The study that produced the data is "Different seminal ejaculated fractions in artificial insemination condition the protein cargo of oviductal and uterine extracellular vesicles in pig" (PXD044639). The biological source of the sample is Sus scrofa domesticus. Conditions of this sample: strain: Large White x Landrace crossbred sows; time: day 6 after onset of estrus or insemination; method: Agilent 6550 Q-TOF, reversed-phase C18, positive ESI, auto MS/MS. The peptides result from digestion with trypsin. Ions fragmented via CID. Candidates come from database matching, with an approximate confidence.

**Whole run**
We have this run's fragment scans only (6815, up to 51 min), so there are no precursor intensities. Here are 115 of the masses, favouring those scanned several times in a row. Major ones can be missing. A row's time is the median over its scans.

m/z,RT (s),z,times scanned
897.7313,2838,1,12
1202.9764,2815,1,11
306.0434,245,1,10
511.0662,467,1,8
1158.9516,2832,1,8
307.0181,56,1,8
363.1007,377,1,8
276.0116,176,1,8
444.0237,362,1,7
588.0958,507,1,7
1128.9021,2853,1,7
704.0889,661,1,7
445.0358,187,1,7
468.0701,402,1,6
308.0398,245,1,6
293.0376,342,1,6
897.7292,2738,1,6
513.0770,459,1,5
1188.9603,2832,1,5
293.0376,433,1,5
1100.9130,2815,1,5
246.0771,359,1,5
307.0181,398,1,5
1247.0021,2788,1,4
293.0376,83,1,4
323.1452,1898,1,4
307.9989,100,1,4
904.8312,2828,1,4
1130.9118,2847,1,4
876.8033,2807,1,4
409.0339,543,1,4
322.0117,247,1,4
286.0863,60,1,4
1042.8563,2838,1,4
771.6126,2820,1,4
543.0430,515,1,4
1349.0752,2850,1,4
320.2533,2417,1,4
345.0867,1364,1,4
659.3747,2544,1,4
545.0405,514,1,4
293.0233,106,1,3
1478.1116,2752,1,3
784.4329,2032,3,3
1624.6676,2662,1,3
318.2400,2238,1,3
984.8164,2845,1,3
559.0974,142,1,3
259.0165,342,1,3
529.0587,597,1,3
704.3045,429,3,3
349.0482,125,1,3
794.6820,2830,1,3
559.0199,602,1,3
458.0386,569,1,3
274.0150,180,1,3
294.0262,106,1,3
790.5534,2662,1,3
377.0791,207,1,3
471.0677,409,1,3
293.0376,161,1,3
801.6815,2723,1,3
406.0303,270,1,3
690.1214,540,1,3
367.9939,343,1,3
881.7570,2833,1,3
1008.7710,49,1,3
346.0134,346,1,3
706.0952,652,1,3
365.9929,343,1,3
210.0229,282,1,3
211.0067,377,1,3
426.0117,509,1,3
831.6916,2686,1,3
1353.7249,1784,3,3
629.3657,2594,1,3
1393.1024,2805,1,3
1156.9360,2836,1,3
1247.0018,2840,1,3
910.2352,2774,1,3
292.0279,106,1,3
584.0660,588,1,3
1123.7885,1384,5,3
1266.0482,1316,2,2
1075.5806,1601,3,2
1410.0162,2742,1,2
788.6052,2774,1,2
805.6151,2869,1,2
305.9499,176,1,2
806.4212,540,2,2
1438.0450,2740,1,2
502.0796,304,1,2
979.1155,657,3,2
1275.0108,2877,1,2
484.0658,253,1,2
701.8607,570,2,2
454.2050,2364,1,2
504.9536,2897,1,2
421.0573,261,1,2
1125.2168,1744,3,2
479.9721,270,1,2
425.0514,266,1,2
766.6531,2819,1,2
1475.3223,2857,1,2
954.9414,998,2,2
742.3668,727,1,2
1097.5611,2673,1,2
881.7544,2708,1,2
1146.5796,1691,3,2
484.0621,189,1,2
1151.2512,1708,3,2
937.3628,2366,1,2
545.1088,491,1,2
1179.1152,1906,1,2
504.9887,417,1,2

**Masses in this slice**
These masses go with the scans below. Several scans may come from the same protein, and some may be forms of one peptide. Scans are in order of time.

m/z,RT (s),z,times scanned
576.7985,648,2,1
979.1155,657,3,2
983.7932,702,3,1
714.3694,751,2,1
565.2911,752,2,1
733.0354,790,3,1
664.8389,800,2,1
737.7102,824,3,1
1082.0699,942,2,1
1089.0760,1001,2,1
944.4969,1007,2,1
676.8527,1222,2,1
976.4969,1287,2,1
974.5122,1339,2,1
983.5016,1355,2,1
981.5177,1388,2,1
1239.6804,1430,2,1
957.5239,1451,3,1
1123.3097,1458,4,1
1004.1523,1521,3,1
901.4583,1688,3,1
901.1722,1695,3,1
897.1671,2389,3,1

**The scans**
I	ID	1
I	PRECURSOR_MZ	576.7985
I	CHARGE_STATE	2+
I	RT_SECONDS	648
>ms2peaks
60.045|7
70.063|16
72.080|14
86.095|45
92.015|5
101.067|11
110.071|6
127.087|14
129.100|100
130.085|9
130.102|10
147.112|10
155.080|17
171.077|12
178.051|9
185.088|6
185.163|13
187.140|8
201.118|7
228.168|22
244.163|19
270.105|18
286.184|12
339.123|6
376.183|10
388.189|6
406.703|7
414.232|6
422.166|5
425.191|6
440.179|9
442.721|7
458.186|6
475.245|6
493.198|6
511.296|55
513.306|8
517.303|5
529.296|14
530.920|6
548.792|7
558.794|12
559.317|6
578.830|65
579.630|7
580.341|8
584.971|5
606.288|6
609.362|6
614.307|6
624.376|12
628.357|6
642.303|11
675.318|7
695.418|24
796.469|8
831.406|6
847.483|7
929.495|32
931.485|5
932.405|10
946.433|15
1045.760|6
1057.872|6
Rank 1: GPDSTALPQPR(+14.02)
ID confidence: good
Annotated peaks:
60.05 Imm-S
70.06 Imm-P
86.10 Imm-L/I
127.09 a2
155.08 b2
270.11 b3
286.18 y2
339.12 b4-H2O
440.18 b5-H2O
458.19 b5
511.30 y4
614.31 a7
624.38 y5
642.30 b7
695.42 y6
796.47 y7

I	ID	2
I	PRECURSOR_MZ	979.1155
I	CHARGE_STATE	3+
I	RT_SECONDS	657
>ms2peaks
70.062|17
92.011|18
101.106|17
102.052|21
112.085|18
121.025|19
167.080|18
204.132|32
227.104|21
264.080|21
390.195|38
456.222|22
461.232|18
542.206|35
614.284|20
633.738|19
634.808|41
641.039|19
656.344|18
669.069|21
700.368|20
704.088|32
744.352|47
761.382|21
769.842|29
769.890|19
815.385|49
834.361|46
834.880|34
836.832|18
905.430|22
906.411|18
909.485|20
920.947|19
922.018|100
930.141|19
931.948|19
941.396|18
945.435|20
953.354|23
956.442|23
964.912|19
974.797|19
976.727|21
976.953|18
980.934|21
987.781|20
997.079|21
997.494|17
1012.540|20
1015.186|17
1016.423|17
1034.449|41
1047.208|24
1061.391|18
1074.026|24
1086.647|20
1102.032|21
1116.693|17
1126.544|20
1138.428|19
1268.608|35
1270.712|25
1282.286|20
Rank 1: VAGESQKPAEEPEGEEPNLEAGPEAADGK
ID confidence: good
Annotated peaks:
70.06 Imm-P
101.11 Imm-K
204.13 y2
390.20 y4
461.23 y5
542.21 int(PEGEE)
634.81 y13(2+)
700.37 b7
744.35 y8
769.84 b15(2+)
815.39 y9
834.36 b16(2+)
997.49 b10
1034.45 y20(2+)
1126.54 b11
1268.61 y13

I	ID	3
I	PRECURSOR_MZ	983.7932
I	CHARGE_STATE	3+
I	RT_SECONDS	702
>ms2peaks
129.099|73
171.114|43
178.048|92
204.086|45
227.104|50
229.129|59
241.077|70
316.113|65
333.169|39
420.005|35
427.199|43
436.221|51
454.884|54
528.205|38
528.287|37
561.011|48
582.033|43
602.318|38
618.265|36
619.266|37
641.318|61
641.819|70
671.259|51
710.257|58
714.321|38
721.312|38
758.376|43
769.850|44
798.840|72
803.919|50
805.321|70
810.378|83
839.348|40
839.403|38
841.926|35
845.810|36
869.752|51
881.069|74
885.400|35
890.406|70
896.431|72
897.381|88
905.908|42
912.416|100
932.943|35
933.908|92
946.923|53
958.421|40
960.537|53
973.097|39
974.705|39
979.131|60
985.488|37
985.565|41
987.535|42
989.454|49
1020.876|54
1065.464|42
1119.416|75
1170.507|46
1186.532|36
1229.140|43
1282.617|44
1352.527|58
Rank 1: VAGESQKPAEEPEGEEPNLEAGPEAAD(+14.02)GK
ID confidence: speculative
Next best: VAGESQKPAEEPEGEEPNLEAGPE(+14.02)AADGK - speculative
Annotated peaks for the leading candidate:
171.11 b2
641.82 y13(2+)
758.38 y8
769.85 b15(2+)
912.42 y18(2+)
1282.62 y13

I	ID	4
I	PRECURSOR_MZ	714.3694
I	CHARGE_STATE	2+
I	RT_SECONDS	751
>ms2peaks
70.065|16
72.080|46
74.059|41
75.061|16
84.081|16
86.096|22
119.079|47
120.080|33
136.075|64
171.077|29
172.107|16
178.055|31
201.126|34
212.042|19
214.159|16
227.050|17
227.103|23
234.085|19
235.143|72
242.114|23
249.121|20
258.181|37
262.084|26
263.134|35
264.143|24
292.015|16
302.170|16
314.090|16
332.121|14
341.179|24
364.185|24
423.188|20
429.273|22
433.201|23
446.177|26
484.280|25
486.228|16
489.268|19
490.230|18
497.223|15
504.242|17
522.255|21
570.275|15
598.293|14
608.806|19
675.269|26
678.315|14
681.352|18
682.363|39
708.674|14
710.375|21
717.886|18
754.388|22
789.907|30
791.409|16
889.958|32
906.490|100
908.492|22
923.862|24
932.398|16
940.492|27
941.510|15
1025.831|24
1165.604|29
Rank 1: YVTSAPVPEPEPK(+14.02)
ID confidence: speculative
Next best: YVTSAPVPEPE(+14.02)PK - speculative
Annotated peaks for the leading candidate:
70.07 Imm-P
72.08 Imm-V
74.06 Imm-T
136.08 Imm-Y
235.14 a2
258.18 y2
263.13 b2
364.19 b3
433.20 b4-H2O
484.28 y4
489.27 y9(2+)
504.24 b5-H2O
522.26 b5
710.38 y6
906.49 y8
1165.60 y11

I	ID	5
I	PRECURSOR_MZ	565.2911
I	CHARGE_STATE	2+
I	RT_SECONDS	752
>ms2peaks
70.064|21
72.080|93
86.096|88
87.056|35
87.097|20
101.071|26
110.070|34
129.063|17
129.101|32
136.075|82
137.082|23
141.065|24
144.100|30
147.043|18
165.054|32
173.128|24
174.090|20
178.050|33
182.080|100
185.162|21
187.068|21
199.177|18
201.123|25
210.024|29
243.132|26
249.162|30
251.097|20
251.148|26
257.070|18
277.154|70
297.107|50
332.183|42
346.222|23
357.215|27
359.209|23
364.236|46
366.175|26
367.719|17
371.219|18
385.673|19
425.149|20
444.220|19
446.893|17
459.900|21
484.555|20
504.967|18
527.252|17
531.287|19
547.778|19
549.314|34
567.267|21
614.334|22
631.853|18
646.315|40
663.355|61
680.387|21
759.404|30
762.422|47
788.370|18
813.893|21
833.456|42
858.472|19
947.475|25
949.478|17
Rank 1: HILGQNVADY
ID confidence: firm
Annotated peaks:
72.08 Imm-V
86.10 Imm-L/I
87.06 Imm-N
101.07 Imm-Q
110.07 Imm-H
136.08 Imm-Y
182.08 y1
251.15 b2
297.11 y2
332.18 b6(2+)
346.22 b3-H2O
364.24 b3
549.31 b5
663.36 b6
762.42 b7
833.46 b8

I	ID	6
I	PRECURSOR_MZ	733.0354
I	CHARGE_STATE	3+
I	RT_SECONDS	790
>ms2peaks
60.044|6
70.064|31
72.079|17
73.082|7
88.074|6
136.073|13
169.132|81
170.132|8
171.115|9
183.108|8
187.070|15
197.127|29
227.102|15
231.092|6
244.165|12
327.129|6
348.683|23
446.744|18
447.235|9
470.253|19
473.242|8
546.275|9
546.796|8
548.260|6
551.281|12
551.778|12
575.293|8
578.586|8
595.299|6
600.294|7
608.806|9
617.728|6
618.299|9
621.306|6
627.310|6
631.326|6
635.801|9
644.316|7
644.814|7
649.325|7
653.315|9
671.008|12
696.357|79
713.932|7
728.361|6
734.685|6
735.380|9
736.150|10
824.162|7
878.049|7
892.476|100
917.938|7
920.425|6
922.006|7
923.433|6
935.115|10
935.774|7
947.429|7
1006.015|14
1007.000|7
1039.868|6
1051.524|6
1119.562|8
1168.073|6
Rank 1: GEPVSADKYVTSAPVPEPEPK
ID confidence: good
Annotated peaks:
60.04 Imm-S
70.06 Imm-P
72.08 Imm-V
136.07 Imm-Y
169.13 int(PV-CO)
187.07 b2
197.13 int(PV)
227.10 int(EP)
244.17 y2
348.68 y6(2+)
446.74 y8(2+)
470.25 y4
608.81 b12-H2O(2+)
644.32 b13-H2O(2+)
644.81 b13-NH3(2+)
653.32 b13(2+)
696.36 y6
892.48 y8
947.43 b9
1006.02 y19(2+)

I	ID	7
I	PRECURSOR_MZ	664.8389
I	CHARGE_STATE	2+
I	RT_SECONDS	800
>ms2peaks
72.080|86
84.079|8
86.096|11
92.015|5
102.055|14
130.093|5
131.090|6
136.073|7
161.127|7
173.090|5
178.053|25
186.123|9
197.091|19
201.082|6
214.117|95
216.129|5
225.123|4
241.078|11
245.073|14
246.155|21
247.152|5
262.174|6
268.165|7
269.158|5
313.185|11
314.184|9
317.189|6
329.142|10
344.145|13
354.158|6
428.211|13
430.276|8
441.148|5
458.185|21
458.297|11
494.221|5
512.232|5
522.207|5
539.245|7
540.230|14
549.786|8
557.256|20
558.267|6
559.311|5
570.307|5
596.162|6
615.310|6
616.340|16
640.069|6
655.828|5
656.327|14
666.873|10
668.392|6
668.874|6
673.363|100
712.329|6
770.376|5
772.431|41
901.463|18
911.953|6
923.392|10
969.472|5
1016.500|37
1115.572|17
Rank 1: VNVDEVGGEALGR(+14.02)
ID confidence: good
Annotated peaks:
72.08 Imm-V
86.10 Imm-L/I
102.06 Imm-E
186.12 a2
197.09 b2-NH3
214.12 b2
246.16 y2
313.19 b3
329.14 int(NVD)
344.15 int(VDE)
428.21 b4
430.28 y4
458.19 int(NVDE)
539.25 b5-H2O
540.23 b5-NH3
549.79 y11-NH3(2+)
557.26 b5
559.31 y5
615.31 y12(2+)
616.34 y6
655.83 precursor-H2O(2+)
656.33 b6
673.36 y7
770.38 b8
772.43 y8
901.46 y9
1016.50 y10
1115.57 y11

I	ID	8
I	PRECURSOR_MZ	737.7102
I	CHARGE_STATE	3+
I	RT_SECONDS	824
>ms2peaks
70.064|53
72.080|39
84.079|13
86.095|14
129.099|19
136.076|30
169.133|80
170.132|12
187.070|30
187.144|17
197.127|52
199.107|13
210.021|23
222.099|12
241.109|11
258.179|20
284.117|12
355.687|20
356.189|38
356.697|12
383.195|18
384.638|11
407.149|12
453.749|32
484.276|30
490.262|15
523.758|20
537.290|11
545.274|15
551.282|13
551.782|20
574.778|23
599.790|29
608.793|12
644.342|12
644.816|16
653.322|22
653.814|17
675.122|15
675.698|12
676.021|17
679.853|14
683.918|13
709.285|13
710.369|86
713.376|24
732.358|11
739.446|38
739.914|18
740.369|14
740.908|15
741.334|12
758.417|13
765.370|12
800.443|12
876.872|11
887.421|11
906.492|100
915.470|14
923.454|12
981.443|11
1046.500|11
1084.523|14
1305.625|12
Rank 1: none found

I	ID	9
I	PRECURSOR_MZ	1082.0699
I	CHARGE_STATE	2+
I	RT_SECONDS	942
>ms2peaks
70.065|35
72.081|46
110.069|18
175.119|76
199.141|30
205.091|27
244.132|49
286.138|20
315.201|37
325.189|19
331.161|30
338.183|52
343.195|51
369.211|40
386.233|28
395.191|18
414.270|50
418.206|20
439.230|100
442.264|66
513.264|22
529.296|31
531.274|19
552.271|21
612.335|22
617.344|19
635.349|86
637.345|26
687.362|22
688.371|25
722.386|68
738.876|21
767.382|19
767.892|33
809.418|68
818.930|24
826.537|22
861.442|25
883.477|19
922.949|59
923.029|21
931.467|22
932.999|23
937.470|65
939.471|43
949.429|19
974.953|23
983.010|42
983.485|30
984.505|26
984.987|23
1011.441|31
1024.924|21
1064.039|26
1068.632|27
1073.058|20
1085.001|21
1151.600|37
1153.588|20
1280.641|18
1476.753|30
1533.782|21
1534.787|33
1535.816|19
Rank 1: VVSGVSTGPVETLQSSPVTYR
ID confidence: firm
Annotated peaks:
70.07 Imm-P
72.08 Imm-V
175.12 y1
199.14 b2
315.20 a4
325.19 b4-H2O
331.16 int(SGVS)
338.18 y2
343.20 b4
414.27 a5
439.23 y3
442.26 b5
529.30 b6
612.34 b7-H2O
617.34 y5-H2O
635.35 y5
687.36 b8
722.39 y6
738.88 y13(2+)
809.42 y7
861.44 y16(2+)
883.48 b10
937.47 y8
939.47 y18(2+)
983.01 y19(2+)
1073.06 precursor-H2O(2+)
1151.60 y10
1280.64 y11
1476.75 y13
1533.78 y14
1534.79 y14 isotope

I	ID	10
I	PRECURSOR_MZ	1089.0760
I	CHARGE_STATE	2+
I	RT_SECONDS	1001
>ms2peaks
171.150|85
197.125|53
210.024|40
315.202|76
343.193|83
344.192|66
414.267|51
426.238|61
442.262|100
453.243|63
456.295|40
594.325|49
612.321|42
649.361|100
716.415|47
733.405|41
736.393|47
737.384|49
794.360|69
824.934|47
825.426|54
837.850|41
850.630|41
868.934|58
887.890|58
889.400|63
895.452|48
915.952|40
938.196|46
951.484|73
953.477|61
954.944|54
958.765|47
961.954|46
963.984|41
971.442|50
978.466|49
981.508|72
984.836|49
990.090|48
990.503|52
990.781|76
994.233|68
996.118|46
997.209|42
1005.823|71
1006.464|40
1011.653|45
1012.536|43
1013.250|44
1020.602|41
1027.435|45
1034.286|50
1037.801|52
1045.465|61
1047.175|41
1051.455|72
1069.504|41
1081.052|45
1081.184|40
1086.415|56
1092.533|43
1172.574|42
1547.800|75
Rank 1: VVSGVSTGPVETLQSSPVTYR(+14.02)
ID confidence: tentative
Annotated peaks:
171.15 a2
315.20 a4
343.19 b4
414.27 a5
442.26 b5
453.24 y3
649.36 y5
736.39 y6
737.38 y13-NH3(2+)
824.93 y15(2+)
951.48 y8
1012.54 b11
1547.80 y14

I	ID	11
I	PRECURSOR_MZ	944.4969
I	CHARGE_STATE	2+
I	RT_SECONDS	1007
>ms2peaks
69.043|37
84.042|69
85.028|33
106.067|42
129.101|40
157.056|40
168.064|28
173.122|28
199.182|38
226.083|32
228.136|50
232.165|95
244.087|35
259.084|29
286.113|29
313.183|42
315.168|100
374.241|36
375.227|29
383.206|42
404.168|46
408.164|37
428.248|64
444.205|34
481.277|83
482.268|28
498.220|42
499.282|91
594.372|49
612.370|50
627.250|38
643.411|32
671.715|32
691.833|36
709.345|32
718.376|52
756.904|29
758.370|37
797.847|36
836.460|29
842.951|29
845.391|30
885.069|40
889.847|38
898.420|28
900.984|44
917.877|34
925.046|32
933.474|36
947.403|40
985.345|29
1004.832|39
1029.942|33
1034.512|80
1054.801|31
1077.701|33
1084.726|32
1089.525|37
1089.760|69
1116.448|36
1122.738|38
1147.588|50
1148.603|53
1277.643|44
Rank 1: no confident match

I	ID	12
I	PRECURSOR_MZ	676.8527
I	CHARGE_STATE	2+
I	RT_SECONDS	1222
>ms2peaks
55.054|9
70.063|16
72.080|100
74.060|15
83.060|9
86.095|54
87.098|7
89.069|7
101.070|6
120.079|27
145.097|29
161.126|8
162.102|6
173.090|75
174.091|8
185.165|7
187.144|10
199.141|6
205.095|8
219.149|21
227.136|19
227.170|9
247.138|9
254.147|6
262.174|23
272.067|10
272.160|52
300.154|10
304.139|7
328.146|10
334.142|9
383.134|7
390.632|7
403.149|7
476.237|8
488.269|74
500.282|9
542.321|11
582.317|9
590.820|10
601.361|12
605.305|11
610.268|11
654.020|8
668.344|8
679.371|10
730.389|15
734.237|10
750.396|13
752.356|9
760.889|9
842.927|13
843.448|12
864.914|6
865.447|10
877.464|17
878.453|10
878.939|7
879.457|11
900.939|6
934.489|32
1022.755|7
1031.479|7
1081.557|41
Rank 1: unassigned

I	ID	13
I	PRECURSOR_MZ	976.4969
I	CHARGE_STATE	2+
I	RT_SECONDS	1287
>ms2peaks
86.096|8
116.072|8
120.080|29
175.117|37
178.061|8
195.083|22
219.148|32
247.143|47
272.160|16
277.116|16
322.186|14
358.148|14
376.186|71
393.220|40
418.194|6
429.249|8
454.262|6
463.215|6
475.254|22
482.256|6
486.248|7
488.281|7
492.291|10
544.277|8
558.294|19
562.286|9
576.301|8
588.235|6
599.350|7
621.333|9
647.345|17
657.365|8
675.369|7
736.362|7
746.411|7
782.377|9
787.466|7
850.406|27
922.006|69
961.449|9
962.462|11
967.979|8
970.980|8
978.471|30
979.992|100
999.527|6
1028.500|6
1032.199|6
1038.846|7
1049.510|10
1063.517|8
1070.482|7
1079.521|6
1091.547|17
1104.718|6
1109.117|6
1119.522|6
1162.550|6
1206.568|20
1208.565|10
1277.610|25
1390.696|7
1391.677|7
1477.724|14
Rank 1: VFEVSLADLQNDEVAFR
ID confidence: firm
Annotated peaks:
86.10 Imm-L/I
120.08 Imm-F
175.12 y1
219.15 a2
247.14 b2
272.16 int(SLA)
277.12 int(FE)
322.19 y2
376.19 b3
393.22 y3
463.22 int(FEVS)
475.25 b4
492.29 y4
544.28 b5-H2O
562.29 b5
621.33 y5
657.37 b6-H2O
675.37 b6
736.36 y6
746.41 b7
850.41 y7
961.45 y8-NH3
967.98 precursor-NH3(2+)
978.47 y8
1091.55 y9
1206.57 y10
1277.61 y11
1390.70 y12
1477.72 y13

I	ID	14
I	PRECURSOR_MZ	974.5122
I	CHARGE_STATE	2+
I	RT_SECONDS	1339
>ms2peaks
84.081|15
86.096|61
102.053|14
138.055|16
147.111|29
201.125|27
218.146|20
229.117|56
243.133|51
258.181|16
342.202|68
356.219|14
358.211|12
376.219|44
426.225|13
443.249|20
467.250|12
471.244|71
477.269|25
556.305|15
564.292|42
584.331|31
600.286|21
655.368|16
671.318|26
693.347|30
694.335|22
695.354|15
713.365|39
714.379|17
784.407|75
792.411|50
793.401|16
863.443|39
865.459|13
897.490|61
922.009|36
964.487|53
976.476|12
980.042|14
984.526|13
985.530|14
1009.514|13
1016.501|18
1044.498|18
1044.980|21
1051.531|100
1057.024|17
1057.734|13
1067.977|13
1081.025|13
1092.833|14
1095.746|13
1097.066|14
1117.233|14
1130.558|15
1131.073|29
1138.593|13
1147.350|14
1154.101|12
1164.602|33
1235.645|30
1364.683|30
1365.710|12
Rank 1: DLLELEALSTAVESTGTAK
ID confidence: firm
Annotated peaks:
84.08 Imm-K-NH3
86.10 Imm-L/I
102.05 Imm-E
147.11 y1
201.13 a2
229.12 b2
243.13 int(LE)
342.20 b3
356.22 int(LLE)
358.21 y4-H2O
376.22 y4
443.25 a4
471.24 b4
477.27 y5
564.29 y6
584.33 b5
693.35 y7
695.35 b6-H2O
713.37 b6
784.41 b7
792.41 y8
863.44 y9
897.49 b8
964.49 y10
984.53 b9
985.53 b9 isotope
1051.53 y11
1138.59 b11-H2O
1164.60 y12
1235.65 y13
1364.68 y14

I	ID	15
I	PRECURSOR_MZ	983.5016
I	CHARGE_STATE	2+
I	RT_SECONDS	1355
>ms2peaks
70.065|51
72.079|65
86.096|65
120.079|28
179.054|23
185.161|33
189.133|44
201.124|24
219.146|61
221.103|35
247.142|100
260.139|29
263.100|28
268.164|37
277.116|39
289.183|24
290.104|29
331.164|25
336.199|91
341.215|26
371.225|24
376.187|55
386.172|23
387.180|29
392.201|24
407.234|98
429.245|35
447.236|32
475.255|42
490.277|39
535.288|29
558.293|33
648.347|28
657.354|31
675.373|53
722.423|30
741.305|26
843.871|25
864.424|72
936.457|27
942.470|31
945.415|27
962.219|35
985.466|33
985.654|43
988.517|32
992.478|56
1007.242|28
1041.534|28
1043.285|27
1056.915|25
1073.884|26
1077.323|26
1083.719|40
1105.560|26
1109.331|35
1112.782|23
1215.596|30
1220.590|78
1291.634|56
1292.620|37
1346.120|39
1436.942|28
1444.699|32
Compared with scan 13, this peptide measures about 14.01 Da heavier. Recurring here: that scan's b2, b3, b4 and b6. Moved by the same mass: that scan's y1 to 189.13, y2 to 336.20, y3 to 407.23, y7 to 864.42, y8 to 992.48.
Rank 1: VFEVSLADLQNDEVAFR(+14.02)
ID confidence: good
Annotated peaks:
72.08 Imm-V
86.10 Imm-L/I
120.08 Imm-F
189.13 y1
201.12 int(SL)
219.15 a2
247.14 b2
277.12 int(FE)
336.20 y2
376.19 b3
407.23 y3
475.26 b4
657.35 b6-H2O
675.37 b6
864.42 y7
992.48 y8
1105.56 y9
1220.59 y10
1291.63 y11

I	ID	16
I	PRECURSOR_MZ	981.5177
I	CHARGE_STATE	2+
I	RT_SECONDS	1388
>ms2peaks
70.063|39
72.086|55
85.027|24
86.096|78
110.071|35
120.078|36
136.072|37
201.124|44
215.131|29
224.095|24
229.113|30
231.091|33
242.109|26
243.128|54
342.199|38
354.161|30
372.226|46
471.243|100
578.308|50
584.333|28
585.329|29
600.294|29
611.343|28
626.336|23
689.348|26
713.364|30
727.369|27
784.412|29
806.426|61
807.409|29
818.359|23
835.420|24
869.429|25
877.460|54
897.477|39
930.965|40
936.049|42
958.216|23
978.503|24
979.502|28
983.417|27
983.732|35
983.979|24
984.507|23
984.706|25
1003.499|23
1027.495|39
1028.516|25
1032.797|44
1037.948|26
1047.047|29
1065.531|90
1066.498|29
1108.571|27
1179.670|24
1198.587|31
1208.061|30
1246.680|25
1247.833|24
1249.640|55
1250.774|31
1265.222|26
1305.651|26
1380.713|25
Rank 1: unknown

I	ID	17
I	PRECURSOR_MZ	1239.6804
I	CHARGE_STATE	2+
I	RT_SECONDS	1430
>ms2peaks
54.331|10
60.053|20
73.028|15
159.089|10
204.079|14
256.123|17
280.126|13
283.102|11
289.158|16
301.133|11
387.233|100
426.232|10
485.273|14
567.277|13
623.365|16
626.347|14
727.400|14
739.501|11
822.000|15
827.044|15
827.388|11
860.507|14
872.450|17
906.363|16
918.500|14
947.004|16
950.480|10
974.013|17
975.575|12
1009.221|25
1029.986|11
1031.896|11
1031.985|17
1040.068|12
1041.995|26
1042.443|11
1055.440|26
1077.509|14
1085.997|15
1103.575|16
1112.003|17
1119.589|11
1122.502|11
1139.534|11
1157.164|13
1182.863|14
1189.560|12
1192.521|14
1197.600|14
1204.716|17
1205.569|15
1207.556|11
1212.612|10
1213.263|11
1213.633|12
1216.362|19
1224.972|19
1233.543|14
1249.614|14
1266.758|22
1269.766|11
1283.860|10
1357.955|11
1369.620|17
Rank 1: SVSISGPVVEEQPPVLNIFVPTR(+14.02)
ID confidence: tentative
Annotated peaks:
387.23 y3
727.40 b8
860.51 y7
1212.61 b12
1266.76 y11

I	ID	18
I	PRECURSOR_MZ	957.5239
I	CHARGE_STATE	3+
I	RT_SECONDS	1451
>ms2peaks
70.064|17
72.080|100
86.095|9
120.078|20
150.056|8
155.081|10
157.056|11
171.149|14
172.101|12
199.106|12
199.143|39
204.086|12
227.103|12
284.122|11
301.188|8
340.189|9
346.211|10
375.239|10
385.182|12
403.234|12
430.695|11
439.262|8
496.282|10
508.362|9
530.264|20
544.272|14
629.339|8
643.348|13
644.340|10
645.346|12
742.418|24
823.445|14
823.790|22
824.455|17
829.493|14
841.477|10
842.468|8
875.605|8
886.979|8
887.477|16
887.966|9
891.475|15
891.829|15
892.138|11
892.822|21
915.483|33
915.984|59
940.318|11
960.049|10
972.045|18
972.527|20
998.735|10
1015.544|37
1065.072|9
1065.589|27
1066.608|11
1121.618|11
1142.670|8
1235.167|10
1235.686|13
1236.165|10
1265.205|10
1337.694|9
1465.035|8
Rank 1: VVFGPELVSLGPEEQFTVLSLSAGR(+14.02)PK
ID confidence: speculative
Annotated peaks:
70.06 Imm-P
72.08 Imm-V
86.10 Imm-L/I
120.08 Imm-F
155.08 int(GP)
171.15 a2
199.11 int(PE-CO)
199.14 b2
227.10 int(PE)
284.12 int(GPE)
346.21 b3
375.24 a4
403.23 b4
629.34 b6
742.42 b7
829.49 y8
841.48 b8
886.98 y16(2+)
887.48 y16(2+) isotope
891.48 y25(3+)
915.48 y17(2+)
915.98 y17(2+) isotope
972.05 y18(2+)
1015.54 y19(2+)
1065.07 y20(2+)
1121.62 y21(2+)
1142.67 y11

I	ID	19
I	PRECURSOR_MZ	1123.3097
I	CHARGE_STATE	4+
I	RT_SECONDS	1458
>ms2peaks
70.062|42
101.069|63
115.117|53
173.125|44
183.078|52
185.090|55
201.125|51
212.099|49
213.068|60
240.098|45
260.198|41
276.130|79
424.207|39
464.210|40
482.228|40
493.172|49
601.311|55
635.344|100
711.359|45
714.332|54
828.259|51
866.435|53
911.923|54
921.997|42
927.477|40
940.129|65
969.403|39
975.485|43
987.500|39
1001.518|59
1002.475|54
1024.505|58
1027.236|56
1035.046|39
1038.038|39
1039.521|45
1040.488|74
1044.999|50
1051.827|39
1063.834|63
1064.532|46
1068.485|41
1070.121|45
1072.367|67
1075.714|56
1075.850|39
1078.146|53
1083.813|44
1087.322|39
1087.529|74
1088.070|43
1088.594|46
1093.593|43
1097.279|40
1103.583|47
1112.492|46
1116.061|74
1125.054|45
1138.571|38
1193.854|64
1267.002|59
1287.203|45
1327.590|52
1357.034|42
Rank 1: FQGLQQQELKPDGVVADSSAELQSLEQQLEEAQTENFNIK at M+1
ID confidence: speculative
Annotated peaks:
70.06 Imm-P
101.07 Imm-Q
260.20 y2
276.13 b2
635.34 y5
927.48 b17(2+)
975.49 y8-H2O
1002.48 y17-NH3(2+)
1064.53 y9

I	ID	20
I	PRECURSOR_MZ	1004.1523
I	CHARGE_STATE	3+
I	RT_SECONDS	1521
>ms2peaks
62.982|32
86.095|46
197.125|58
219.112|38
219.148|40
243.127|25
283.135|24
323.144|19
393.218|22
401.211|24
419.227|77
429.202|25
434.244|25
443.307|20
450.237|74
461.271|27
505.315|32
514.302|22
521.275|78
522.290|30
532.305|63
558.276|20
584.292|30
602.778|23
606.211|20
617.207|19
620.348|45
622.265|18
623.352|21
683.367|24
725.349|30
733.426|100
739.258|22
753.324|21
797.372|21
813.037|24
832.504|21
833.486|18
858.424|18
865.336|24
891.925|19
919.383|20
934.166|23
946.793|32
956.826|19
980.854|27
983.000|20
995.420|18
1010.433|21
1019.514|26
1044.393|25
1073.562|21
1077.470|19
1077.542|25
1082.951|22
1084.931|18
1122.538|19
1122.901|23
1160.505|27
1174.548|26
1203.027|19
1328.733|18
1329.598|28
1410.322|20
Rank 1: ITAFVPNDGC(+57.02)LNFIEENDEVLVAGFGR(+14.02)
ID confidence: tentative
Annotated peaks:
86.10 Imm-L/I
197.13 b2-H2O
393.22 y3
450.24 y4
521.28 y5
532.31 b5
620.35 y6
733.43 y7
858.42 b8

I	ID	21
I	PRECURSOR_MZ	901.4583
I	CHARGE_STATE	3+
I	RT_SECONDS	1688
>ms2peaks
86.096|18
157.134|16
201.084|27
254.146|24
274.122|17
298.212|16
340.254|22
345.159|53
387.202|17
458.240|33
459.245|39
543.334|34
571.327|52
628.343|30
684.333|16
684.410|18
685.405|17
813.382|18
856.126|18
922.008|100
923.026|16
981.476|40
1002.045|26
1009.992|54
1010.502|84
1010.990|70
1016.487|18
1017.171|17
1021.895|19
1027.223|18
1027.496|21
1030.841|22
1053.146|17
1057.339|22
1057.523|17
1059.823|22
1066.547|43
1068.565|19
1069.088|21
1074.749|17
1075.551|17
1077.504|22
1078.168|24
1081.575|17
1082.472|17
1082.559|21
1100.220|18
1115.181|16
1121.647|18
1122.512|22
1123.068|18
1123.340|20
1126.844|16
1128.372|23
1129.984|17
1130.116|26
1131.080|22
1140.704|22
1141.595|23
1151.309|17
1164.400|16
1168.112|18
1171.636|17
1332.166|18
Rank 1: no reliable match

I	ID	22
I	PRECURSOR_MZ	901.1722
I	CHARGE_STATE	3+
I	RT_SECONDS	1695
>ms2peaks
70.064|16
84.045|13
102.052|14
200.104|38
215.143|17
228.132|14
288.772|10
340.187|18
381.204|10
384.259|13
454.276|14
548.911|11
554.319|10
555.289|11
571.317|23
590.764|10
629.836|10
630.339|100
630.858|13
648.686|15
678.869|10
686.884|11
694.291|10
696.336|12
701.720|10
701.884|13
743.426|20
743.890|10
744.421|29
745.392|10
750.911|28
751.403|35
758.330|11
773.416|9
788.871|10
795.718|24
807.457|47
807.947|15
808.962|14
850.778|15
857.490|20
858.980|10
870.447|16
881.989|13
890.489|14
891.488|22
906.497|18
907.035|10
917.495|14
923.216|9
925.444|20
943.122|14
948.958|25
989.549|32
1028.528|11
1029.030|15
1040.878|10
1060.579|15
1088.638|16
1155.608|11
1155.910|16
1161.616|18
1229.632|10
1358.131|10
Rank 1: AQLVVIAHDVDPIELVVFLPALC(+57.02)R(+14.02)
ID confidence: speculative
Annotated peaks:
70.06 Imm-P
84.05 Imm-E-H2O
200.10 b2
340.19 int(PIE)
629.84 b12(2+)
630.34 y5
743.43 y6
750.91 b14(2+)
807.46 b15(2+)
890.49 y7
989.55 y8
1088.64 y9
1161.62 b11

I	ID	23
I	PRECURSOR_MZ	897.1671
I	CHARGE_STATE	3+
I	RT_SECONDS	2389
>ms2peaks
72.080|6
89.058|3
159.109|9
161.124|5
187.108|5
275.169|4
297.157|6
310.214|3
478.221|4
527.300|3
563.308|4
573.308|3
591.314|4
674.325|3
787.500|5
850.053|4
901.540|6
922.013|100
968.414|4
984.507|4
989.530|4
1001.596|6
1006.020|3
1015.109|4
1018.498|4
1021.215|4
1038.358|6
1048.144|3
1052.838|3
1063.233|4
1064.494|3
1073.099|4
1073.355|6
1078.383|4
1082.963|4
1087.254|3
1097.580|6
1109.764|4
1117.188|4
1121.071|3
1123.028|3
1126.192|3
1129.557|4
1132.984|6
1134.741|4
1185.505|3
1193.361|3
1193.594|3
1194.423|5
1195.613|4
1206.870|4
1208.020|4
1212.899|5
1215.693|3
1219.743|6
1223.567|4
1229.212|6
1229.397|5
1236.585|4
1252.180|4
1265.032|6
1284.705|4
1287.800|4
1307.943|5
Rank 1: SVGAYLPAVFEEVLDVVNAVILTE(+14.02)K
ID confidence: speculative
Annotated peaks:
72.08 Imm-V
187.11 b2
297.16 b4-H2O
478.22 b5
573.31 b6-H2O
591.31 b6
787.50 y7
901.54 y8
1252.18 y23(2+)

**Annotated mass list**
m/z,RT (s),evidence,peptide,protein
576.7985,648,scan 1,GPDSTALPQPR(+14.02),MVP
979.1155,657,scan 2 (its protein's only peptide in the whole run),VAGESQKPAEEPEGEEPNLEAGPEAADGK,CHD9NB (rests on one peptide)
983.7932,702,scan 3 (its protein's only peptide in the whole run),VAGESQKPAEEPEGEEPNLEAGPEAAD(+14.02)GK (only a guess),"CHD9NB, if the peptide is right (rests on one peptide)"
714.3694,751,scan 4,YVTSAPVPEPEPK(+14.02) (only a guess),"Ig mu chain C region (A0A8D0SB03), if the peptide is right"
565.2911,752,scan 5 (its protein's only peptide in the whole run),HILGQNVADY,Large ribosomal subunit protein uL18 (A0A8D0TQL2) (rests on one peptide)
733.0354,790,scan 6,GEPVSADKYVTSAPVPEPEPK,Ig mu chain C region (A0A8D0SB03)
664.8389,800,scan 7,VNVDEVGGEALGR(+14.02),HBB (or a close relative)
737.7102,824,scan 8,unknown,-
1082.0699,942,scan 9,VVSGVSTGPVETLQSSPVTYR,Ig mu chain C region (A0A8D0SB03)
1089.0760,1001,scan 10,VVSGVSTGPVETLQSSPVTYR(+14.02) (only a guess),"Ig mu chain C region (A0A8D0SB03), if the peptide is right"
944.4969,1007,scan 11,unknown,-
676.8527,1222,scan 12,unknown,-
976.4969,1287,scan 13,VFEVSLADLQNDEVAFR,RPS3A
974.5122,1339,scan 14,DLLELEALSTAVESTGTAK,MVP
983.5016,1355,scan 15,VFEVSLADLQNDEVAFR(+14.02),RPS3A
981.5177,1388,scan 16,unknown,-
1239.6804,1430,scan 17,SVSISGPVVEEQPPVLNIFVPTR(+14.02) (only a guess),"Ig mu chain C region (A0A8D0SB03), if the peptide is right"
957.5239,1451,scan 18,VVFGPELVSLGPEEQFTVLSLSAGR(+14.02)PK (only a guess),"MVP, if the peptide is right"
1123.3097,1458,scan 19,FQGLQQQELKPDGVVADSSAELQSLEQQLEEAQTENFNIK at M+1 (only a guess),"EEA1, if the peptide is right"
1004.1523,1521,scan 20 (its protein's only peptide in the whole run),ITAFVPNDGC(+57.02)LNFIEENDEVLVAGFGR(+14.02) (only a guess),"RPS23, if the peptide is right (rests on one peptide)"
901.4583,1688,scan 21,unknown,-
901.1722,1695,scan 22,AQLVVIAHDVDPIELVVFLPALC(+57.02)R(+14.02) (only a guess),"RPL7A, if the peptide is right"
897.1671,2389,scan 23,SVGAYLPAVFEEVLDVVNAVILTE(+14.02)K (only a guess),"MVP, if the peptide is right"

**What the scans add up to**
- Scans 1 and 14: 2 peptides of Major vault protein (MVP, A0A4X1TW99). These scans cover residues 613-623 and 705-723 of its 900 residues. Scans 18 and 23 may belong here too.
- Scans 6 and 9: 2 peptides of Ig mu chain C region (A0A8D0SB03). These scans cover residues 228-248 and 440-460 of its 526 residues. Scans 4, 10 and 17 may belong here too.